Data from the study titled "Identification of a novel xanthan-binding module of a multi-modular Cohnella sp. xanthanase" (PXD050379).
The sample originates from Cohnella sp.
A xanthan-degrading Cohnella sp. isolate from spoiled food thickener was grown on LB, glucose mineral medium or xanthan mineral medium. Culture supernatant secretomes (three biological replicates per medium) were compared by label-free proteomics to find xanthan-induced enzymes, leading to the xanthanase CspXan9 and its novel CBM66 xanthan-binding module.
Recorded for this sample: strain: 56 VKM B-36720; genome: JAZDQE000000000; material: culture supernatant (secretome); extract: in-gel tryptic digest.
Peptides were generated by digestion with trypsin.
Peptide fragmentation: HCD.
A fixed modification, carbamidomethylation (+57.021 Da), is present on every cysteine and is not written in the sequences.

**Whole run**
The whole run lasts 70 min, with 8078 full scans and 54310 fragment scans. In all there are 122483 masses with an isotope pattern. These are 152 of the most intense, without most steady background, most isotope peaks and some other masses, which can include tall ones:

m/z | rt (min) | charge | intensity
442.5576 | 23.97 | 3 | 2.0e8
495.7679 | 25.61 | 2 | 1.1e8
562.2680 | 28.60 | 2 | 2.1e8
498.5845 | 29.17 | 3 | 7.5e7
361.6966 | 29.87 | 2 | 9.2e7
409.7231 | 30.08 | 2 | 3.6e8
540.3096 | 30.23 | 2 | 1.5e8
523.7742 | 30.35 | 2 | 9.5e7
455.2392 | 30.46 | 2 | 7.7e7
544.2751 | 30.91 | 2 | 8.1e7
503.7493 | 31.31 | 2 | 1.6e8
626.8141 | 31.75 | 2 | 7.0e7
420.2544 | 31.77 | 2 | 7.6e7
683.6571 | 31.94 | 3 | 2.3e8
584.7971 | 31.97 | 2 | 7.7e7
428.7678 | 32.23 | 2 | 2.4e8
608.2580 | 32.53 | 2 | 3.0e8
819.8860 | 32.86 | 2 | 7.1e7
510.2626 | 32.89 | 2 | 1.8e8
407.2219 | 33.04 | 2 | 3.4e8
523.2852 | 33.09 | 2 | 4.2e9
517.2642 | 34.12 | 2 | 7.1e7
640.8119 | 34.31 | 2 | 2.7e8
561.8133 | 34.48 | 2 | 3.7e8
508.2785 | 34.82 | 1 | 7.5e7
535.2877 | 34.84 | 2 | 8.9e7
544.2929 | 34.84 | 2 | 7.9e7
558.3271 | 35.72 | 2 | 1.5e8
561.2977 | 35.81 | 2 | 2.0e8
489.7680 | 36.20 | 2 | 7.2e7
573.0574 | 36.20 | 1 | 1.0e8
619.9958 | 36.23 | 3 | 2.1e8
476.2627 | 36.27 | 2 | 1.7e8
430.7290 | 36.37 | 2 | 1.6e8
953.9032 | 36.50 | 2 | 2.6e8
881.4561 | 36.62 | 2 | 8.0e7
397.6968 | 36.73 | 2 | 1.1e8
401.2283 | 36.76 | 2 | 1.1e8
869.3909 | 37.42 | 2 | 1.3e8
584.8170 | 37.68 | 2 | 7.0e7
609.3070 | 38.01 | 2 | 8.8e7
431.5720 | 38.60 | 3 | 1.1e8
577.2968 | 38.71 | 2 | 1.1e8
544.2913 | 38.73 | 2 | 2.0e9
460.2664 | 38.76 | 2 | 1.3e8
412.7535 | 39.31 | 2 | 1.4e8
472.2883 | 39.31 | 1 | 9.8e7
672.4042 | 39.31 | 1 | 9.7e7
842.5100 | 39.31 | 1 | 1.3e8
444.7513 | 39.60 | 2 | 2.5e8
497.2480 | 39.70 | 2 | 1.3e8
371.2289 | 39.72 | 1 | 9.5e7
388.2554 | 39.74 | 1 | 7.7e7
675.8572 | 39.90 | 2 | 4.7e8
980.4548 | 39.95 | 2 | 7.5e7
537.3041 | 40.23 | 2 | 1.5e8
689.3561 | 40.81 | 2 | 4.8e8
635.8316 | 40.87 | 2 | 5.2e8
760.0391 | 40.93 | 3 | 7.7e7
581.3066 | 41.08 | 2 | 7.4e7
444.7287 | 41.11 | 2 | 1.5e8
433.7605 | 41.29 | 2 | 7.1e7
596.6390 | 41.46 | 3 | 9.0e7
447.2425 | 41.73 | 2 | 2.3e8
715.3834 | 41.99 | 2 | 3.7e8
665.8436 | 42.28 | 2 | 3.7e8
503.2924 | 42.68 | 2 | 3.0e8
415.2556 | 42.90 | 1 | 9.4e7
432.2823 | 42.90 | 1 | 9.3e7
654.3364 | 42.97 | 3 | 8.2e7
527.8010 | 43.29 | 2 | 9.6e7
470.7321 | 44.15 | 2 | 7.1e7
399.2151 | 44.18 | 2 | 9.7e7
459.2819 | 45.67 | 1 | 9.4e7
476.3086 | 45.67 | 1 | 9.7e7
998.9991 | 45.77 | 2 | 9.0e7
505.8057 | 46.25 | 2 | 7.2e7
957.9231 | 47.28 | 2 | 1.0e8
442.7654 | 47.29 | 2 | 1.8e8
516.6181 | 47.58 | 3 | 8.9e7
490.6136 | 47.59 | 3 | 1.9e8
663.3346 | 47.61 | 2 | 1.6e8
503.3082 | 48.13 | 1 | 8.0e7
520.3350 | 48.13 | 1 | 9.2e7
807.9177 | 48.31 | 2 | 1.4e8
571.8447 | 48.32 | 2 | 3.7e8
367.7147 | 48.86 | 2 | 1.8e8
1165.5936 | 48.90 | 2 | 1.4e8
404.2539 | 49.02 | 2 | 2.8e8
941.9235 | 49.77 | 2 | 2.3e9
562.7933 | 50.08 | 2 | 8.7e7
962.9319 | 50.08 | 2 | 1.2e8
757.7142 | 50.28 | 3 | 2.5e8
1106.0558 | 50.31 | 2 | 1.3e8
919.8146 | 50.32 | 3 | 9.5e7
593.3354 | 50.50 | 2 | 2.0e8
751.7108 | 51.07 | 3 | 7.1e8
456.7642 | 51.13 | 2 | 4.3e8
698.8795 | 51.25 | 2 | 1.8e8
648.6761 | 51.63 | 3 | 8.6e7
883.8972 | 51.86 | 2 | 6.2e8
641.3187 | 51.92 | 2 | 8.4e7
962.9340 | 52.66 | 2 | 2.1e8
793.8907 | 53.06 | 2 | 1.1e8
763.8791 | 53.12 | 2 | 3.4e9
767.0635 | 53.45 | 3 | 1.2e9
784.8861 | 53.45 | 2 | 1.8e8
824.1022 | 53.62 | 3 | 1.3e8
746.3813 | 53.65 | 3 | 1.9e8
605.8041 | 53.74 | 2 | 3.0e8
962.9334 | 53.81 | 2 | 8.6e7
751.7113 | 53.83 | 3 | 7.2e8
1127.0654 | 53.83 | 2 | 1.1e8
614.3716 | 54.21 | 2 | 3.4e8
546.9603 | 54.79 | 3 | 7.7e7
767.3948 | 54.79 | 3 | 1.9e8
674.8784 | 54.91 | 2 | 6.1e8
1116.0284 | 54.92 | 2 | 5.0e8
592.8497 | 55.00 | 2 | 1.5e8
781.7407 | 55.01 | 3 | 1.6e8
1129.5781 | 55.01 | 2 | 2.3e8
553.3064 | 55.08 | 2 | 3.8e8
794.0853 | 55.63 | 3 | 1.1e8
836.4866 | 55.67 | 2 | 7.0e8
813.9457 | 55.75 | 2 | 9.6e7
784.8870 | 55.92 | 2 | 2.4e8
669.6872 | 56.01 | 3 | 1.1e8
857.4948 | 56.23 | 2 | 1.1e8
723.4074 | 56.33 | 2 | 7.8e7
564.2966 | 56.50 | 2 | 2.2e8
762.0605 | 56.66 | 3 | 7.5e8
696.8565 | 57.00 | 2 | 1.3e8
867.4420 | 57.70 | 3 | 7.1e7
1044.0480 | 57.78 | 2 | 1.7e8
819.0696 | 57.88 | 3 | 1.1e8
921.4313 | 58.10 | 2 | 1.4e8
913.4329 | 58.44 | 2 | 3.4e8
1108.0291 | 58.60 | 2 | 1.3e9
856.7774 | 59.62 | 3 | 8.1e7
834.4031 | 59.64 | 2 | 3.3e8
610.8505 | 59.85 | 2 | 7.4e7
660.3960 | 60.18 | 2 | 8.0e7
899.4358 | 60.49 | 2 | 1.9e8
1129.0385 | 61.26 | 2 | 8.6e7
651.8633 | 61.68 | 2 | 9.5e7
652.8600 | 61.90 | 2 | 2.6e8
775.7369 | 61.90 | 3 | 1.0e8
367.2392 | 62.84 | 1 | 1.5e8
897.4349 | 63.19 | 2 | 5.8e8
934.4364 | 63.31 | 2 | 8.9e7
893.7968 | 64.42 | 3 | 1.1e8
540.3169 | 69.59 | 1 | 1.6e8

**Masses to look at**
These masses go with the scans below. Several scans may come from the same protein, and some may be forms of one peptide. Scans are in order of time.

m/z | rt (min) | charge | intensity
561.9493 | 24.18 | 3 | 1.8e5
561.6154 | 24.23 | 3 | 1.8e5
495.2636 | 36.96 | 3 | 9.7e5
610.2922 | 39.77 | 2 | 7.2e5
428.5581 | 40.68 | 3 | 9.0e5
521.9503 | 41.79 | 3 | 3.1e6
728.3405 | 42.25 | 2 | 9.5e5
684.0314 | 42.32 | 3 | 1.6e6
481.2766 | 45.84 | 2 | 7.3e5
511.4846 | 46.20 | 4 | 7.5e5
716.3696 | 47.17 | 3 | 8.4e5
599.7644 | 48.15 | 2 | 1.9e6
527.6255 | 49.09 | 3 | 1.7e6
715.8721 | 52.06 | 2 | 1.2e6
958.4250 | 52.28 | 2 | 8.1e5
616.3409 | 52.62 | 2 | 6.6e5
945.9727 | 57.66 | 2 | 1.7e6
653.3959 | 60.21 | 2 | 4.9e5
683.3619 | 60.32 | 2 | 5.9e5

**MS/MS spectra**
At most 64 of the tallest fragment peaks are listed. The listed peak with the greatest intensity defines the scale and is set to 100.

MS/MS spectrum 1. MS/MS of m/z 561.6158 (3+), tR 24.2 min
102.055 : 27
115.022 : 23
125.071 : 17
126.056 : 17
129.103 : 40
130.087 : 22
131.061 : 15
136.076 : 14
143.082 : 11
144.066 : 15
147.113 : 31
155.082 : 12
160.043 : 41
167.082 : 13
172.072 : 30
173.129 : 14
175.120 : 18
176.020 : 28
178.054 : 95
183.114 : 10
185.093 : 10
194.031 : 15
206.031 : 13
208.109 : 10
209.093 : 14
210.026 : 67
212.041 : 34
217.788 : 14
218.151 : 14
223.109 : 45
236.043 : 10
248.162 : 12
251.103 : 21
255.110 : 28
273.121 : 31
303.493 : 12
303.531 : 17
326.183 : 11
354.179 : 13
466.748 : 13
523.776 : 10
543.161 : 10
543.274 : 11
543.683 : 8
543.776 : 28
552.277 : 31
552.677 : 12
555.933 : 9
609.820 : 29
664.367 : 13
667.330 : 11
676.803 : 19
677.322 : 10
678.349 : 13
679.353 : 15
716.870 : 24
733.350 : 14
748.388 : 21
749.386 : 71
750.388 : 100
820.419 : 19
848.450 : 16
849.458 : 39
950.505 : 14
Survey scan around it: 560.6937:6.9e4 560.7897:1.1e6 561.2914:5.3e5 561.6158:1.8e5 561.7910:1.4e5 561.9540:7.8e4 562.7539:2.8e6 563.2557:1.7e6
Shortlist:
* SYVDHRHEQAELAK | 0.90
From: J domain-containing protein (KB449_20075, A0ABT6TKB1, Cohnella hashimotonis)
Interpreted peaks: y1 = 147.113, y2 = 218.151, y10^2 = 609.820, y11^2 = 667.330, y12^2 = 716.870, b2 = 251.103, b11^2 = 676.803, b12^2 = 733.350, y1-H2O = 129.103, y1-NH3 = 130.087, a2 = 223.109, precursor-NH3^3 = 555.933, immonium E = 102.055, immonium Y = 136.076

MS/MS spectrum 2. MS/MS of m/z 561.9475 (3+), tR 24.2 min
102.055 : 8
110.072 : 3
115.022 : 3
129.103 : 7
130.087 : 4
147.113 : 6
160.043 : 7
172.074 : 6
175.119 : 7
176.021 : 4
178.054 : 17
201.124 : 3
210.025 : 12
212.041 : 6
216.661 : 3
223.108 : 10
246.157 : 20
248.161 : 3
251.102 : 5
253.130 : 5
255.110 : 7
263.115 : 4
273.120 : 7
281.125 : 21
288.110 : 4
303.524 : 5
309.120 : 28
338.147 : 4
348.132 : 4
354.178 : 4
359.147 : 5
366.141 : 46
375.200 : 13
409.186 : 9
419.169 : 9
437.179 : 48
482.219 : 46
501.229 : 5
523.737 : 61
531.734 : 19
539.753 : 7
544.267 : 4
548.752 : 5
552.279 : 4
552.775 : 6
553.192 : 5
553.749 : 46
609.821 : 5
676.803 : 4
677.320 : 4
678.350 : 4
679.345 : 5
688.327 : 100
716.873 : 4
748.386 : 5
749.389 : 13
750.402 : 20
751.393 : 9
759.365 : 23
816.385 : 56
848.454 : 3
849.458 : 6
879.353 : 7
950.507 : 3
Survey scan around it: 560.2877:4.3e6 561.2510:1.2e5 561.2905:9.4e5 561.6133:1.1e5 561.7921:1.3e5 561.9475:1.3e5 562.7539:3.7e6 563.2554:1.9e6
Shortlist:
* SYVDHRHEQAELAK at M+1 | 0.40
From: J domain-containing protein (KB449_20075, A0ABT6TKB1, Cohnella hashimotonis), if the peptide is right
Interpreted peaks: y1 = 147.113, y10^2 = 609.821, y12^2 = 716.873, b2 = 251.102, b11^2 = 676.803, y1-H2O = 129.103, y1-NH3 = 130.087, y2-NH3 = 201.124, a2 = 223.108, immonium E = 102.055, immonium H = 110.072

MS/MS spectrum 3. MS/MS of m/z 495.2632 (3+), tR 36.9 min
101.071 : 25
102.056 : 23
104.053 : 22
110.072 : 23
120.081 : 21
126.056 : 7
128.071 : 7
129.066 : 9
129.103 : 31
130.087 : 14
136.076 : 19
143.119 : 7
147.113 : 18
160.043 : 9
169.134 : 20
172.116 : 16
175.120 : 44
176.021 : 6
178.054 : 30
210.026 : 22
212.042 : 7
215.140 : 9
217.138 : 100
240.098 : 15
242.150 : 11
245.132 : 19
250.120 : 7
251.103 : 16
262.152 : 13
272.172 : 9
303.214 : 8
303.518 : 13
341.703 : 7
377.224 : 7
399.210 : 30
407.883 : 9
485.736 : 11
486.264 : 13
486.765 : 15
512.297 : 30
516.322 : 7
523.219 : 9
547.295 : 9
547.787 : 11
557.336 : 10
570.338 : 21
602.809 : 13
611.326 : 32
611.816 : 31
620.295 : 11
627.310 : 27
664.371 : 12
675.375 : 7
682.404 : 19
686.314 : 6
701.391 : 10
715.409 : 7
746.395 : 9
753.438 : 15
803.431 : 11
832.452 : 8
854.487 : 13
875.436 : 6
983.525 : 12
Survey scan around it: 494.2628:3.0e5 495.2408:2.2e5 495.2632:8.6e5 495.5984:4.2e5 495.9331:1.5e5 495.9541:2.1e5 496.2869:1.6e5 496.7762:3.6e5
Shortlist:
* MIQQETAAVIHSR | 0.99
From: PhoH-like protein (KB449_16705, A0ABT6TIS9, Cohnella hashimotonis)
Interpreted peaks: y1 = 175.120, y2 = 262.152, y3 = 399.210, y4 = 512.297, y6 = 682.404, y6^2 = 341.703, y7 = 753.438, y7^2 = 377.224, y8 = 854.487, y9 = 983.525, b2 = 245.132, b11^2 = 611.816, y10-H2O^2 = 547.295, y10-NH3^2 = 547.787, y11-H2O^2 = 611.326, b11-H2O^2 = 602.809, a2 = 217.138, IQ internal = 242.150, immonium Q = 101.071, immonium E = 102.056, immonium M = 104.053, immonium H = 110.072

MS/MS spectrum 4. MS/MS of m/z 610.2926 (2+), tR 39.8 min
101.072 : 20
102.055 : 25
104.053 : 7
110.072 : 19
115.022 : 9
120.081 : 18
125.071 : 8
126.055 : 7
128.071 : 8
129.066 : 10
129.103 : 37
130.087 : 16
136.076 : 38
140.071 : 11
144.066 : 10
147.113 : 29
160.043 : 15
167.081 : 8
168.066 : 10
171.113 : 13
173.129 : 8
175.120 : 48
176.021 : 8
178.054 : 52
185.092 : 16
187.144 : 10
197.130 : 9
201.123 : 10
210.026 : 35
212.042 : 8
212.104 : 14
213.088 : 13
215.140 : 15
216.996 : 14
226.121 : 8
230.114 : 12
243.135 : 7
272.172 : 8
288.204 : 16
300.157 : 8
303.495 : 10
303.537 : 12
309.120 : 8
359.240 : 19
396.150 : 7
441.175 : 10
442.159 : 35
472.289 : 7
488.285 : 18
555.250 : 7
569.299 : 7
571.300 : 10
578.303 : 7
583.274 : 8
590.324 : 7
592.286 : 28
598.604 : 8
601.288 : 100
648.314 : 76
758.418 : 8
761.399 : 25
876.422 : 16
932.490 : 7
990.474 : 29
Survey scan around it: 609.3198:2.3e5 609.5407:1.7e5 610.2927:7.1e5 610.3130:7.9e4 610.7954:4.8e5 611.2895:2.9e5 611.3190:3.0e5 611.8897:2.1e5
Shortlist:
* QTNDICEALR | 0.99
From: a variant or close relative of Glycerol kinase (glpK, A0A3D9I4Z3, Cohnella phaseoli)
Interpreted peaks: y1 = 175.120, y2 = 288.204, y3 = 359.240, y4 = 488.285, y5 = 648.314, y6 = 761.399, y7 = 876.422, y8 = 990.474, b2 = 230.114, b2-H2O = 212.104, b2-NH3 = 213.088, b4-H2O = 441.175, b4-NH3 = 442.159, a1 = 101.072, precursor-H2O^2 = 601.288, immonium E = 102.055

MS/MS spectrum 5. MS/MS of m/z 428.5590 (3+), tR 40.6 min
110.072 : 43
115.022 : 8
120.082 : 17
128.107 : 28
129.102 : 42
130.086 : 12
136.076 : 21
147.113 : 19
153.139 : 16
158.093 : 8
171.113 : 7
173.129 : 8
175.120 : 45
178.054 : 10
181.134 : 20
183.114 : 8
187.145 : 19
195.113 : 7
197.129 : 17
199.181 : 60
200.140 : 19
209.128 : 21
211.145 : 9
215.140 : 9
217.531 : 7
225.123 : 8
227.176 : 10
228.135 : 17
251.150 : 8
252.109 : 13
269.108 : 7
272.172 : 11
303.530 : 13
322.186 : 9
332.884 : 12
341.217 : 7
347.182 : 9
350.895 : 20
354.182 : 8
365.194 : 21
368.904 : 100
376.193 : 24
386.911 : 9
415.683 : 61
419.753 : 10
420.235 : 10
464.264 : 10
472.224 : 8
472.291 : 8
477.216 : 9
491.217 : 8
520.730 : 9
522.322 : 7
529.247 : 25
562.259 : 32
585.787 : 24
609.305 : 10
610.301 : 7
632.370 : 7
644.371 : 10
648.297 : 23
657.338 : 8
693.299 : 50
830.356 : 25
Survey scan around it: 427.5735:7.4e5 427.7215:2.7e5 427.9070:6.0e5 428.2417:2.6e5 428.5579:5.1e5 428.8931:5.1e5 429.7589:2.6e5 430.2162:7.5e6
Shortlist:
* LLNLHMADSNR | 0.99
From: Sugar phosphate isomerase/epimerase family protein (KB449_02390, A0ABT6TB36, Cohnella hashimotonis)
Interpreted peaks: y1 = 175.120, y3 = 376.193, y4 = 491.217, y5 = 562.259, y6 = 693.299, y7 = 830.356, y7^2 = 415.683, y8^2 = 472.224, y9^2 = 529.247, y10^2 = 585.787, b2 = 227.176, b3 = 341.217, y1-NH3 = 158.093, y9-NH3^2 = 520.730, a2 = 199.181, NLH internal = 365.194, immonium H = 110.072

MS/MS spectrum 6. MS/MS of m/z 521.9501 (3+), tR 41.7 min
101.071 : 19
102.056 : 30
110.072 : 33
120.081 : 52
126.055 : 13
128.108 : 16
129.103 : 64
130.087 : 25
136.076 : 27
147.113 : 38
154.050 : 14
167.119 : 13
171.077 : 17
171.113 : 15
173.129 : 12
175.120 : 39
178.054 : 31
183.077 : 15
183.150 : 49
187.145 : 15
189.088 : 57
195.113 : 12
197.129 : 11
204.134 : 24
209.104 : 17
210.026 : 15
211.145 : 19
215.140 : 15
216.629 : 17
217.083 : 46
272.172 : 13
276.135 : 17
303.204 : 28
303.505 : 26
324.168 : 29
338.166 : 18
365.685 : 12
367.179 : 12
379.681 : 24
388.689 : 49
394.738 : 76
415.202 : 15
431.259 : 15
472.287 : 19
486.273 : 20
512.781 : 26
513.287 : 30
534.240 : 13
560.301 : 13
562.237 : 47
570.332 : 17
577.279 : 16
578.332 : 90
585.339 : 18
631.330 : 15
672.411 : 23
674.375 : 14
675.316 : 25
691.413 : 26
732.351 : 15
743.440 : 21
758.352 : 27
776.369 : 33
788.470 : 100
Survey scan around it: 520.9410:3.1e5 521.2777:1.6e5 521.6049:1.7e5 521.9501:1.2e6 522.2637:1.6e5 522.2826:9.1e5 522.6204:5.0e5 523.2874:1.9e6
Shortlist:
* SEAHHLTPIFQVGK | 0.99
From: Ribosome assembly RNA-binding protein YhbY (yhbY, A0ABT6TIP7, Cohnella hashimotonis)
Interpreted peaks: y1 = 147.113, y2 = 204.134, y3 = 303.204, y4 = 431.259, y5 = 578.332, y6 = 691.413, y7 = 788.470, y7^2 = 394.738, y10^2 = 570.332, y12^2 = 674.375, b2 = 217.083, b5 = 562.237, b6 = 675.316, b6^2 = 338.166, b7 = 776.369, b7^2 = 388.689, b11^2 = 631.330, y1-H2O = 129.103, y1-NH3 = 130.087, b7-H2O = 758.352, b7-H2O^2 = 379.681, a2 = 189.088, a5 = 534.240, PI-CO internal = 183.150, LT-CO internal = 187.145, LT-H2O internal = 197.129, AH internal = 209.104, PI internal = 211.145, LT internal = 215.140, FQ internal = 276.135, PIFQ internal = 486.273, PIFQV internal = 585.339, immonium Q = 101.071, immonium E = 102.056, immonium H = 110.072, immonium F = 120.081

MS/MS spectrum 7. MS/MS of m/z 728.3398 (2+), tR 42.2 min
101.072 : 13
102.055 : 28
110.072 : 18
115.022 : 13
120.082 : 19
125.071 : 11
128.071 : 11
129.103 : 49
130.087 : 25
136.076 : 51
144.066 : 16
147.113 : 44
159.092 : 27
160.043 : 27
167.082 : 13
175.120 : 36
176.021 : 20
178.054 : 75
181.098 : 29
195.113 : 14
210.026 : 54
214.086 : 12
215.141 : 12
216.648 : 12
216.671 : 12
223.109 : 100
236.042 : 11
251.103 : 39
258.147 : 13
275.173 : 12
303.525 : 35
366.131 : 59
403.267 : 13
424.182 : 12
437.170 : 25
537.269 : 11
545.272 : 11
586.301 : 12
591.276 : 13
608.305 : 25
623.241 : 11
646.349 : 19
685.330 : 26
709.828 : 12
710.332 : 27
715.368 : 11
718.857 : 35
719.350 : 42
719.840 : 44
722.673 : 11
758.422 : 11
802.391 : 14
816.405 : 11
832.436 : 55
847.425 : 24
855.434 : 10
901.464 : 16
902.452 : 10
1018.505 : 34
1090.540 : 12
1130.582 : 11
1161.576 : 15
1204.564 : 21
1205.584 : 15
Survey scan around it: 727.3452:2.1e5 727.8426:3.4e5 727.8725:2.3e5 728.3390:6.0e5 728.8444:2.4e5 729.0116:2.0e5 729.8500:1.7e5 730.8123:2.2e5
Shortlist:
* SYDAWWNEKQK at M+1 | 0.99
From: Cytochrome c oxidase subunit 1 (ctaD, A0ABT6TQA1, Cohnella hashimotonis)
Interpreted peaks: y1 = 147.113, y2 = 275.173, y3 = 403.267, y5 = 646.349, y6 = 832.436, y7 = 1018.505, y8^2 = 545.272, y9 = 1204.564, b2 = 251.103, b3 = 366.131, b4 = 437.170, b5 = 623.241, y1-H2O = 129.103, y1-NH3 = 130.087, y2-NH3 = 258.147, a2 = 223.109, immonium Q = 101.072, immonium E = 102.055, immonium Y = 136.076, immonium W = 159.092

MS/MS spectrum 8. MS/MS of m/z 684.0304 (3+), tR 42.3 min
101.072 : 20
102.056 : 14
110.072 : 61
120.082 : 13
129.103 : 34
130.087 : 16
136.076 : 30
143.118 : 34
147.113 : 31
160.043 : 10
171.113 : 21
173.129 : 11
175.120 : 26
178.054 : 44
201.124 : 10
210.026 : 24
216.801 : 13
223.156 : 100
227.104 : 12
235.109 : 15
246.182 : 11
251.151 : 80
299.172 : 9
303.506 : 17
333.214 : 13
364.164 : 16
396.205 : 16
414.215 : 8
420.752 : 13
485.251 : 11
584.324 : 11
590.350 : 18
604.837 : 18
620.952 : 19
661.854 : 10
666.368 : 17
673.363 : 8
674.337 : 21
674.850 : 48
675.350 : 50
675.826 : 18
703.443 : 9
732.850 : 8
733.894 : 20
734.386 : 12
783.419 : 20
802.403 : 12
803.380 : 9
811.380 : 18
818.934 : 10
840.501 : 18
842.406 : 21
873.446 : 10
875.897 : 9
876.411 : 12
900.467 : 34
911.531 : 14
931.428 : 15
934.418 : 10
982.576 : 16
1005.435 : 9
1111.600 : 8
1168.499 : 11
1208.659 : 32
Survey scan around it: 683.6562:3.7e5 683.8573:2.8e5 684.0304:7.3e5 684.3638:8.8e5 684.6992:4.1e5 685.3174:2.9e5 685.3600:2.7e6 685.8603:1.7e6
Shortlist:
* HIYAVGSNPEAAHLSGISVK | 0.99
From: Xylose transport system permease protein XylH (gguB, A0ABT6TM82, Cohnella hashimotonis)
Interpreted peaks: y1 = 147.113, y2 = 246.182, y3 = 333.214, y6 = 590.350, y7 = 703.443, y8 = 840.501, y8^2 = 420.752, y9 = 911.531, y10 = 982.576, y11 = 1111.600, y12 = 1208.659, y12^2 = 604.837, y13^2 = 661.854, y15^2 = 733.894, y16^2 = 783.419, y17^2 = 818.934, y18^2 = 900.467, b2 = 251.151, b3 = 414.215, b4 = 485.251, b5 = 584.324, b8 = 842.406, b13^2 = 674.337, y1-H2O = 129.103, y1-NH3 = 130.087, b3-H2O = 396.205, a2 = 223.156, AV-CO internal = 143.118, AV internal = 171.113, LS-CO internal = 173.129, LS internal = 201.124, PE internal = 227.104, YA internal = 235.109, immonium E = 102.056, immonium H = 110.072, immonium Y = 136.076

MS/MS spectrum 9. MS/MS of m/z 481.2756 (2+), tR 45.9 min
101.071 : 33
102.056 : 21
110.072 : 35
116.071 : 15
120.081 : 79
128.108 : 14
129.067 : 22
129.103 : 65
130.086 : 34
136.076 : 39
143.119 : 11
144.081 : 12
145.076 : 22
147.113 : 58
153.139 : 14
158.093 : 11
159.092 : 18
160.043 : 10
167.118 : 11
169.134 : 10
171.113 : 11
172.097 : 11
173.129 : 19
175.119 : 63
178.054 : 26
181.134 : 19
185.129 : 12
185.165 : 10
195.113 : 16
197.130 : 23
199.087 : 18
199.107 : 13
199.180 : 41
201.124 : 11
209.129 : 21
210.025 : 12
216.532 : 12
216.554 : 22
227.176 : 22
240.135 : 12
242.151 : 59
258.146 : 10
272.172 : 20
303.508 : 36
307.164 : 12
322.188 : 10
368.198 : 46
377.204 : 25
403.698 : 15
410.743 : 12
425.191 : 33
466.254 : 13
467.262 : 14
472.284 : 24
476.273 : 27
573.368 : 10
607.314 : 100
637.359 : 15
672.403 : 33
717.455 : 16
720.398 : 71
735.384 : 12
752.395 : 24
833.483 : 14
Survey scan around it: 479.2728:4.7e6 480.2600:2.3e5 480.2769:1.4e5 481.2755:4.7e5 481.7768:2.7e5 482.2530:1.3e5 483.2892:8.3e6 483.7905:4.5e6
Shortlist:
* GALLMVTEK | 0.99
From: Xylose transport system permease protein XylH (gguB, A0ABT6TM82, Cohnella hashimotonis)
Interpreted peaks: y1 = 147.113, y3 = 377.204, y4 = 476.273, y5 = 607.314, y6 = 720.398, y7 = 833.483, b2 = 129.067, b3 = 242.151, y1-H2O = 129.103, y1-NH3 = 130.086, y2-H2O = 258.146, a2 = 101.071, immonium E = 102.056

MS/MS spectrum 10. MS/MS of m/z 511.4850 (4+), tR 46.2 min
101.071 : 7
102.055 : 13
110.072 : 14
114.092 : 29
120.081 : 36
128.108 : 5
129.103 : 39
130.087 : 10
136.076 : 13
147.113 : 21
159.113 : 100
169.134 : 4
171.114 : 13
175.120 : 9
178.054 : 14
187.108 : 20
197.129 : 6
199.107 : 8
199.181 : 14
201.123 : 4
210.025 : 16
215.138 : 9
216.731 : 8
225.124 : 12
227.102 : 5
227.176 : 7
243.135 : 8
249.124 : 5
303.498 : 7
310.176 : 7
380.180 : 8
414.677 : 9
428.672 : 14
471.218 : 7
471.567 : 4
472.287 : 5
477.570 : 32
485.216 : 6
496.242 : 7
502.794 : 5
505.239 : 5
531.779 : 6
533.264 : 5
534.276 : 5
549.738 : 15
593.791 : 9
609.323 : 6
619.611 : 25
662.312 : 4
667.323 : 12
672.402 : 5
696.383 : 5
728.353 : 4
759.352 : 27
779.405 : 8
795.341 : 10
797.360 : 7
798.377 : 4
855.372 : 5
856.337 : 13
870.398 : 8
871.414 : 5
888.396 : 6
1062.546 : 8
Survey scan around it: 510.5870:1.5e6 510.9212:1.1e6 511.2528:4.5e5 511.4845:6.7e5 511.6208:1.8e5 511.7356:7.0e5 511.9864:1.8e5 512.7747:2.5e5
Shortlist:
* SVFDDHGFHIEPEEQEK | 0.90
From: Cytochrome c oxidase subunit 1 (ctaD, A0ABT6TQA1, Cohnella hashimotonis)
Interpreted peaks: y1 = 147.113, y6 = 759.352, y6^2 = 380.180, y7 = 888.396, y14^2 = 855.372, y15^3 = 619.611, b2 = 187.108, y1-H2O = 129.103, y1-NH3 = 130.087, a2 = 159.113, immonium Q = 101.071, immonium E = 102.055, immonium H = 110.072, immonium F = 120.081

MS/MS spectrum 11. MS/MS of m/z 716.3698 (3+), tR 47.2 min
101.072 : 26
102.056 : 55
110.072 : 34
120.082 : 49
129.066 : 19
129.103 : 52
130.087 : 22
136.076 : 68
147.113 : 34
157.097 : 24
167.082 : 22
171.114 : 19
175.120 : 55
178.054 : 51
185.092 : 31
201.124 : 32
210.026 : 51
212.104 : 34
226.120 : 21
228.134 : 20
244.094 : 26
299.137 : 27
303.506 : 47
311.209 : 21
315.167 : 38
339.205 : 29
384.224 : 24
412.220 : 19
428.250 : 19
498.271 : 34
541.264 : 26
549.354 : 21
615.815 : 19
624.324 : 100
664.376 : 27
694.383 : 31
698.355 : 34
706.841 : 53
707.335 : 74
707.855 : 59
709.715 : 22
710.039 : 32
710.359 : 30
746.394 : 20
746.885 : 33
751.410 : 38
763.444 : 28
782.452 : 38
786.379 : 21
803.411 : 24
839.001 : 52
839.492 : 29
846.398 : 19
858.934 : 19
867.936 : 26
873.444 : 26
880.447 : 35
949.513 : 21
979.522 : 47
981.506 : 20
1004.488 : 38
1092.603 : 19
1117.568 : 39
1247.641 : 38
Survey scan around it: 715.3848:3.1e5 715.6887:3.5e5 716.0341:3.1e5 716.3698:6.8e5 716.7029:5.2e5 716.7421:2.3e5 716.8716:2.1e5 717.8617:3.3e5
Shortlist: no peptide assigned

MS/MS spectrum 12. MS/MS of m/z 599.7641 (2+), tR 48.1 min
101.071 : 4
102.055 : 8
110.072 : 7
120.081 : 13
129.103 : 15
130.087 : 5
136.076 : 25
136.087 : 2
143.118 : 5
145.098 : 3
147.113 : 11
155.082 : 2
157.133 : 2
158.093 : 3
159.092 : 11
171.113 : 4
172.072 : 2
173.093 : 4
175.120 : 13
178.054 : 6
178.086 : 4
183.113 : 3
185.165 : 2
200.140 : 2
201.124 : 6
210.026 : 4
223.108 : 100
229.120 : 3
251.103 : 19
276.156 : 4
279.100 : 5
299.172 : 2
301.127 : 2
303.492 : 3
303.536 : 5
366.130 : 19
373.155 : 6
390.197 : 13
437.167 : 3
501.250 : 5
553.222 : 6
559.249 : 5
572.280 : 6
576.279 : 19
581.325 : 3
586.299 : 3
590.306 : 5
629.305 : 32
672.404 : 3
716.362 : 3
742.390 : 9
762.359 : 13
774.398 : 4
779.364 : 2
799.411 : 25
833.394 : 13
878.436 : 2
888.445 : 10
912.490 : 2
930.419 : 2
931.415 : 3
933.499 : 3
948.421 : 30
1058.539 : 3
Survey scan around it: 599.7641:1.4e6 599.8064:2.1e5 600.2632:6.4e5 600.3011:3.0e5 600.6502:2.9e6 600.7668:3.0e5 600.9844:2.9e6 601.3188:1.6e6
Shortlist:
* SYDAWWNEK | 0.99
From: Cytochrome c oxidase subunit 1 (ctaD, A0ABT6TQA1, Cohnella hashimotonis)
Interpreted peaks: y1 = 147.113, y2 = 276.156, y3 = 390.197, y4 = 576.279, y5 = 762.359, y6 = 833.394, y7 = 948.421, b2 = 251.103, b3 = 366.130, b4 = 437.167, y1-H2O = 129.103, y1-NH3 = 130.087, y4-NH3 = 559.249, y7-H2O = 930.419, a2 = 223.108, YD internal = 279.100, WN internal = 301.127, immonium E = 102.055, immonium Y = 136.076, immonium W = 159.092

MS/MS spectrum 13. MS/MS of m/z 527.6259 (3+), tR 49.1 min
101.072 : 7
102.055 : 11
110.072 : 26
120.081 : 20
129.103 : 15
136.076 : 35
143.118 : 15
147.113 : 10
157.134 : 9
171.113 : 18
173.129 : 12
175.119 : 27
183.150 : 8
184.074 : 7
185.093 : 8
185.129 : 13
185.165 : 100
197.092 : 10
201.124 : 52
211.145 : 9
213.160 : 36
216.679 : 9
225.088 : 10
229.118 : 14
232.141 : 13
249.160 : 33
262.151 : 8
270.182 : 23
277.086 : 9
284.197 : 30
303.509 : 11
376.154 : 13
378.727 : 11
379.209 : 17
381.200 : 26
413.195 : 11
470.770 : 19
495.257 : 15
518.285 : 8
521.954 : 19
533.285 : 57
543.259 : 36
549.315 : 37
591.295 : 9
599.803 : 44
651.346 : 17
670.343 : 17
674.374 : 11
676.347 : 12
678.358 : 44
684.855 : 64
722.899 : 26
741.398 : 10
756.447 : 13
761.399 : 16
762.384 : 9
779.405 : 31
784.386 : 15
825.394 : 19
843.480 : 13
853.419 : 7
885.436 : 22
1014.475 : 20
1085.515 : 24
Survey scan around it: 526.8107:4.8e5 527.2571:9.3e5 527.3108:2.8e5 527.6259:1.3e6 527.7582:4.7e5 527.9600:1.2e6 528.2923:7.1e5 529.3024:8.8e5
Shortlist:
* VLGLLAETNHPNFR | 0.99
From: Sugar phosphate isomerase/epimerase family protein (KB449_03410, A0ABT6TCF2, Cohnella hashimotonis)
Interpreted peaks: y1 = 175.119, y4 = 533.285, y5 = 670.343, y6 = 784.386, y7 = 885.436, y8 = 1014.475, y9 = 1085.515, y9^2 = 543.259, y10^2 = 599.803, y12^2 = 684.855, y13^2 = 741.398, b2 = 213.160, b3 = 270.182, y10-NH3^2 = 591.295, y12-NH3^2 = 676.347, a2 = 185.165, precursor-NH3^3 = 521.954, LG-CO internal = 143.118, LA-CO internal = 157.134, LG internal = 171.113, LA internal = 185.129, LGL internal = 284.197, immonium E = 102.055, immonium H = 110.072, immonium F = 120.081

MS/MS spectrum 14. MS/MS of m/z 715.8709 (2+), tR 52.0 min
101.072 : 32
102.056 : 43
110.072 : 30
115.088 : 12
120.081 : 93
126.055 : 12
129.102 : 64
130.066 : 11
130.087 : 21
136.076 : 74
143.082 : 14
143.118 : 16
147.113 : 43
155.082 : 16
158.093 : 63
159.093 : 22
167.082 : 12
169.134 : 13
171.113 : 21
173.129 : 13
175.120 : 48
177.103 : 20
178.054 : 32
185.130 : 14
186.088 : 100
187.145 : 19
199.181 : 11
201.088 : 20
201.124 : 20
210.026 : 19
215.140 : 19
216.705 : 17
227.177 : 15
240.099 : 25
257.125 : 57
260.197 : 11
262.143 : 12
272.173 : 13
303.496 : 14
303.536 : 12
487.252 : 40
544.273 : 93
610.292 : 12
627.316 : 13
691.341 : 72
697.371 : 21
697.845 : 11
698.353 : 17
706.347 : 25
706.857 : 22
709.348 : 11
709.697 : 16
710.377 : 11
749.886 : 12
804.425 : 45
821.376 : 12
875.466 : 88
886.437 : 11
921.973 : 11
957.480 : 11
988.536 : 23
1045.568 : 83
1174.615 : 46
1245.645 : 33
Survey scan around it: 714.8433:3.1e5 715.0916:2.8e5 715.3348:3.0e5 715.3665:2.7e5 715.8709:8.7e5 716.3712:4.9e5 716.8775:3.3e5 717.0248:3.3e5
Shortlist:
* NAAEGLALFGPQDK | 0.99
From: PhoH-like protein (KB449_16705, A0ABT6TIS9, Cohnella hashimotonis)
Interpreted peaks: y1 = 147.113, y2 = 262.143, y4 = 487.252, y5 = 544.273, y6 = 691.341, y7 = 804.425, y8 = 875.466, y9 = 988.536, y10 = 1045.568, y11 = 1174.615, y12 = 1245.645, b2 = 186.088, b3 = 257.125, b7 = 627.316, y1-H2O = 129.102, y1-NH3 = 130.087, b3-NH3 = 240.099, b7-NH3 = 610.292, a2 = 158.093, precursor-H2O^2 = 706.857, AA-CO internal = 115.088, AA internal = 143.082, GL-CO internal = 143.118, GP internal = 155.082, GL internal = 171.113, LA internal = 185.130, AE internal = 201.088, immonium Q = 101.072, immonium E = 102.056, immonium F = 120.081

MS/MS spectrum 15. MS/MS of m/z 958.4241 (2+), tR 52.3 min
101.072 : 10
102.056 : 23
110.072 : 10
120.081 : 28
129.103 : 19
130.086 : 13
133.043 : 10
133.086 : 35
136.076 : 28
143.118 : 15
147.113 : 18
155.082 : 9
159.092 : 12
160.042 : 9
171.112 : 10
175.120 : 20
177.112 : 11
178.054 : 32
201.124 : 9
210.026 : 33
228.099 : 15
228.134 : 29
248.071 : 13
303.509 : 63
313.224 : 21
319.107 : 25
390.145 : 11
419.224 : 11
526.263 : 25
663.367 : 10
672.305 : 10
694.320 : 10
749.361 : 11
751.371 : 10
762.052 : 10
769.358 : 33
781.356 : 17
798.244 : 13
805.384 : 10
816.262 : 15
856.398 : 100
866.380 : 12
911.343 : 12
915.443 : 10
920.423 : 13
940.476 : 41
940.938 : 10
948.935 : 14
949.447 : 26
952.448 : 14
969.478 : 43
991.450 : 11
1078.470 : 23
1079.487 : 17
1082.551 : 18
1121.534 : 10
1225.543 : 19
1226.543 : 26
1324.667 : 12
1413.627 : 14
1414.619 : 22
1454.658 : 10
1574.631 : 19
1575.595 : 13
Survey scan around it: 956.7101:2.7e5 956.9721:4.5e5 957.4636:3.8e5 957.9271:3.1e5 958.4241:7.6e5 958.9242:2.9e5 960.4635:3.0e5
Shortlist:
* VAGICGMFSADNDLSSNR at M+2 | 0.90
From: Sugar phosphate isomerase/epimerase family protein (KB449_02390, A0ABT6TB36, Cohnella hashimotonis)
Interpreted peaks: y1 = 175.120, y7 = 805.384, y8 = 920.423, y9 = 991.450, y10 = 1078.470, y11 = 1225.543, y13 = 1413.627, b2 = 171.112, b3 = 228.134, a2 = 143.118, immonium F = 120.081, immonium C(cam) = 133.043, y11 13C = 1226.543, y13 13C = 1414.619

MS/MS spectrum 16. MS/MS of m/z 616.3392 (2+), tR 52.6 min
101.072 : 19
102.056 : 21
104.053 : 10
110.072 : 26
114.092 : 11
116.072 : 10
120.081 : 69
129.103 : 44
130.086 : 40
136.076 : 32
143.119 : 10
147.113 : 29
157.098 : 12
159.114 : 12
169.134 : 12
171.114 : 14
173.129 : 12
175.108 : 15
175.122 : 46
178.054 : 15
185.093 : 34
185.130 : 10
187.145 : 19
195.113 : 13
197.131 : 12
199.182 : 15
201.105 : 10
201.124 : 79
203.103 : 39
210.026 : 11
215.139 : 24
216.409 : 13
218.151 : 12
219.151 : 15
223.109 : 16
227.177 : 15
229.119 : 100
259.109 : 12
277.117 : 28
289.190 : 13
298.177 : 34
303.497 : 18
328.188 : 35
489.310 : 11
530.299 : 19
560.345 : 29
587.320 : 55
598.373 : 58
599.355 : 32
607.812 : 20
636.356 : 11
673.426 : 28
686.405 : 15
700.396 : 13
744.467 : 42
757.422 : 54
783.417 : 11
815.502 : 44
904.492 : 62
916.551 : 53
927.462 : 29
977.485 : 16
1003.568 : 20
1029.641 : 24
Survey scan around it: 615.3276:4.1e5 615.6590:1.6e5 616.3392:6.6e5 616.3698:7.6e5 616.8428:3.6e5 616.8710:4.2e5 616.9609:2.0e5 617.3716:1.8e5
Shortlist:
* DIVFGIGPAGTGK | 0.99
From: PhoH-like protein (KB449_16705, A0ABT6TIS9, Cohnella hashimotonis)
Interpreted peaks: y1 = 147.113, y6 = 530.299, y7 = 587.320, y8 = 700.396, y9 = 757.422, y10 = 904.492, y11 = 1003.568, b2 = 229.119, b3 = 328.188, y1-H2O = 129.103, y1-NH3 = 130.086, a2 = 201.124, immonium F = 120.081

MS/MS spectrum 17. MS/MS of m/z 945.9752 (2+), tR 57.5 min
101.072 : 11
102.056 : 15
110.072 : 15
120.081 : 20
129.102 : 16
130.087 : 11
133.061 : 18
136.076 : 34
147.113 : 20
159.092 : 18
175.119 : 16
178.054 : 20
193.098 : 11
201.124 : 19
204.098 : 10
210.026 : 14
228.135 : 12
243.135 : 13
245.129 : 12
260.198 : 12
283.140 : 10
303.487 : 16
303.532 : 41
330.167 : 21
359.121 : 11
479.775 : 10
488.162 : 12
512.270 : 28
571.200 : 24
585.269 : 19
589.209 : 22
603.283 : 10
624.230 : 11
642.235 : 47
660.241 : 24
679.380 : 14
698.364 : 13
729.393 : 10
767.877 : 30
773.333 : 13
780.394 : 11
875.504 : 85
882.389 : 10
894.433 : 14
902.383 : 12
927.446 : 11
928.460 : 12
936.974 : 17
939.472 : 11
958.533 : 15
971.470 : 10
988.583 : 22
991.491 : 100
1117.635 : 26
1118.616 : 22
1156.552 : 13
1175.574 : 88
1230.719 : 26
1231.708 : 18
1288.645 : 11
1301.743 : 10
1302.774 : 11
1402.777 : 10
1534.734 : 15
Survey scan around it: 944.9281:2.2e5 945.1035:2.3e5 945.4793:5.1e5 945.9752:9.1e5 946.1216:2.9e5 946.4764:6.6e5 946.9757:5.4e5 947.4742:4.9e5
Shortlist:
* SLEWSIPSPPPEYNFK | 0.90
From: Cytochrome c oxidase subunit 1 (ctaD, A0ABT6TQA1, Cohnella hashimotonis)
Interpreted peaks: y1 = 147.113, y7 = 894.433, y8 = 991.491, y10 = 1175.574, y11 = 1288.645, b2 = 201.124, b3 = 330.167, b5 = 603.283, y1-H2O = 129.102, y1-NH3 = 130.087, b5-H2O = 585.269, precursor-H2O^2 = 936.974, immonium E = 102.056, immonium F = 120.081, immonium Y = 136.076, immonium W = 159.092

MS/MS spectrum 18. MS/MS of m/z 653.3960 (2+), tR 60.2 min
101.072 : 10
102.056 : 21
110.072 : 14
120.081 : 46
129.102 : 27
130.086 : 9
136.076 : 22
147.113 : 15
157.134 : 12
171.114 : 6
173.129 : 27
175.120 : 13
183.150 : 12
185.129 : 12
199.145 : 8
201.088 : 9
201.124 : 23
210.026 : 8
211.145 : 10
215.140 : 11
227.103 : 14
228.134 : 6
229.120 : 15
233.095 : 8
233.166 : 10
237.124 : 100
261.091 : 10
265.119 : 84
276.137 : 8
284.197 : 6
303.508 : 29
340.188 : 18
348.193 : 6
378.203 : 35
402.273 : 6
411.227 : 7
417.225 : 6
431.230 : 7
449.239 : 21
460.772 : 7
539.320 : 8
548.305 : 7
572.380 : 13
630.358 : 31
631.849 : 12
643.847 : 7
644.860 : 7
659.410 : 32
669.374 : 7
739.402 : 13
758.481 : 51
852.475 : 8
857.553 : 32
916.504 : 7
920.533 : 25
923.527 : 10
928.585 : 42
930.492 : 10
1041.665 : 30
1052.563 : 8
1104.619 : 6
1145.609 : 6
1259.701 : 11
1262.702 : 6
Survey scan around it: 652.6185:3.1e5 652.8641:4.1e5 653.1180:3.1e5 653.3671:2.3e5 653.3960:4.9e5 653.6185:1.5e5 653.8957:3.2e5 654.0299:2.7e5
Shortlist:
* TYLAVVSAVAALK | 0.99
From: PhoH-like protein (KB449_16705, A0ABT6TIS9, Cohnella hashimotonis)
Interpreted peaks: y1 = 147.113, y4 = 402.273, y6 = 572.380, y7 = 659.410, y8 = 758.481, y9 = 857.553, y10 = 928.585, y11 = 1041.665, b2 = 265.119, b3 = 378.203, b4 = 449.239, b5 = 548.305, y1-H2O = 129.102, y1-NH3 = 130.086, b4-H2O = 431.230, a2 = 237.124, LA-CO internal = 157.134, AV internal = 171.114, LA internal = 185.129, VV internal = 199.145, LAV internal = 284.197, YLA internal = 348.193, immonium Y = 136.076

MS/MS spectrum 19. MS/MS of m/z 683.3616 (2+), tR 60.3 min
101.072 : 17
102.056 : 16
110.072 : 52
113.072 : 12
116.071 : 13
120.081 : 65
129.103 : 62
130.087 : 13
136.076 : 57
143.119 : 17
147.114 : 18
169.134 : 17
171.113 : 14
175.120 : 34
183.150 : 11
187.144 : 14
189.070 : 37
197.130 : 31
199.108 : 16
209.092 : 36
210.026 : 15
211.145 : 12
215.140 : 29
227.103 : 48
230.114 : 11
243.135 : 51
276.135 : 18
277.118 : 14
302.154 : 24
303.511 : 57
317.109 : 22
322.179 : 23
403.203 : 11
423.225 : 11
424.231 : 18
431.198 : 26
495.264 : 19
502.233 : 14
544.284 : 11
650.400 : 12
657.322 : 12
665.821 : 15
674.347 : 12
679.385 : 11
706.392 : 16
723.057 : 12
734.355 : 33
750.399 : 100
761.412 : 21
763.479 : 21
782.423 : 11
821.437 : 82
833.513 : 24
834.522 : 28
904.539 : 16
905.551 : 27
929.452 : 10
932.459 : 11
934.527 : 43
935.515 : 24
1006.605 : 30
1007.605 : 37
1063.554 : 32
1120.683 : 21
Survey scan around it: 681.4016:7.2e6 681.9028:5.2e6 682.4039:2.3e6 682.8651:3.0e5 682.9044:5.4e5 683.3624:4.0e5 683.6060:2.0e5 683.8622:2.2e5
Shortlist:
* GMIEIAPLAYMR at M+1 | 0.99
From: PhoH-like protein (KB449_16705, A0ABT6TIS9, Cohnella hashimotonis)
Interpreted peaks: y1 = 175.120, y6 = 750.399, y7 = 821.437, y8 = 934.527, b2 = 189.070, b3 = 302.154, b4 = 431.198, b5 = 544.284, a4 = 403.203, precursor-NH3^2 = 674.347, immonium E = 102.056, immonium Y = 136.076

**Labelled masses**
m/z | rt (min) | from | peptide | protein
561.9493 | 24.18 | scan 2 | SYVDHRHEQAELAK at M+1 (only a guess) | J domain-containing protein (A0ABT6TKB1), if the peptide is right
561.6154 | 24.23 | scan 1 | SYVDHRHEQAELAK | J domain-containing protein (A0ABT6TKB1)
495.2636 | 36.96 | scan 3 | MIQQETAAVIHSR | PhoH-like protein (A0ABT6TIS9)
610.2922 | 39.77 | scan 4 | QTNDICEALR | a variant or close relative of glpK
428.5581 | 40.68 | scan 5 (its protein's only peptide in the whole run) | LLNLHMADSNR | Sugar phosphate isomerase/epimerase family protein (A0ABT6TB36) (rests on one peptide)
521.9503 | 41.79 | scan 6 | SEAHHLTPIFQVGK | yhbY
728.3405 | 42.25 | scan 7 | SYDAWWNEKQK at M+1 | ctaD
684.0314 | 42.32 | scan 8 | HIYAVGSNPEAAHLSGISVK | gguB
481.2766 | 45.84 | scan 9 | GALLMVTEK | gguB
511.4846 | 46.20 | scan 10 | SVFDDHGFHIEPEEQEK | ctaD
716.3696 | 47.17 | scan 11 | unknown | -
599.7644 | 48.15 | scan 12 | SYDAWWNEK | ctaD
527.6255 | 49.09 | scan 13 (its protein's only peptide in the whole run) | VLGLLAETNHPNFR | Sugar phosphate isomerase/epimerase family protein (A0ABT6TCF2) (rests on one peptide)
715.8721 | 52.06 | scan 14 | NAAEGLALFGPQDK | PhoH-like protein (A0ABT6TIS9)
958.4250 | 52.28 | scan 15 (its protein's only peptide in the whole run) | VAGICGMFSADNDLSSNR at M+2 | Sugar phosphate isomerase/epimerase family protein (A0ABT6TB36) (rests on one peptide)
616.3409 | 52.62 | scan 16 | DIVFGIGPAGTGK | PhoH-like protein (A0ABT6TIS9)
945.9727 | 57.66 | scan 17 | SLEWSIPSPPPEYNFK | ctaD
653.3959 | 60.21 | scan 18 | TYLAVVSAVAALK | PhoH-like protein (A0ABT6TIS9)
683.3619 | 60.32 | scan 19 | GMIEIAPLAYMR at M+1 | PhoH-like protein (A0ABT6TIS9)

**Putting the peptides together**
- Scans 3, 14, 16, 18 and 19: 5 peptides of PhoH-like protein (KB449_16705, A0ABT6TIS9, Cohnella hashimotonis). These scans cover residues 14-27, 31-43, 131-156 and 214-225 of its 323 residues.
- Scans 5 and 15: 2 peptides of Sugar phosphate isomerase/epimerase family protein (KB449_02390, A0ABT6TB36, Cohnella hashimotonis). These scans cover residues 90-107 and 231-241 of its 315 residues.
- Scans 7, 10, 12 and 17: 4 peptides of Cytochrome c oxidase subunit 1 (ctaD, A0ABT6TQA1, Cohnella hashimotonis). These scans cover residues 489-504, 511-521 and 581-597 of its 601 residues.
- Scans 8 and 9: 2 peptides of Xylose transport system permease protein XylH (gguB, A0ABT6TM82, Cohnella hashimotonis). These scans cover residues 139-147 and 264-283 of its 391 residues.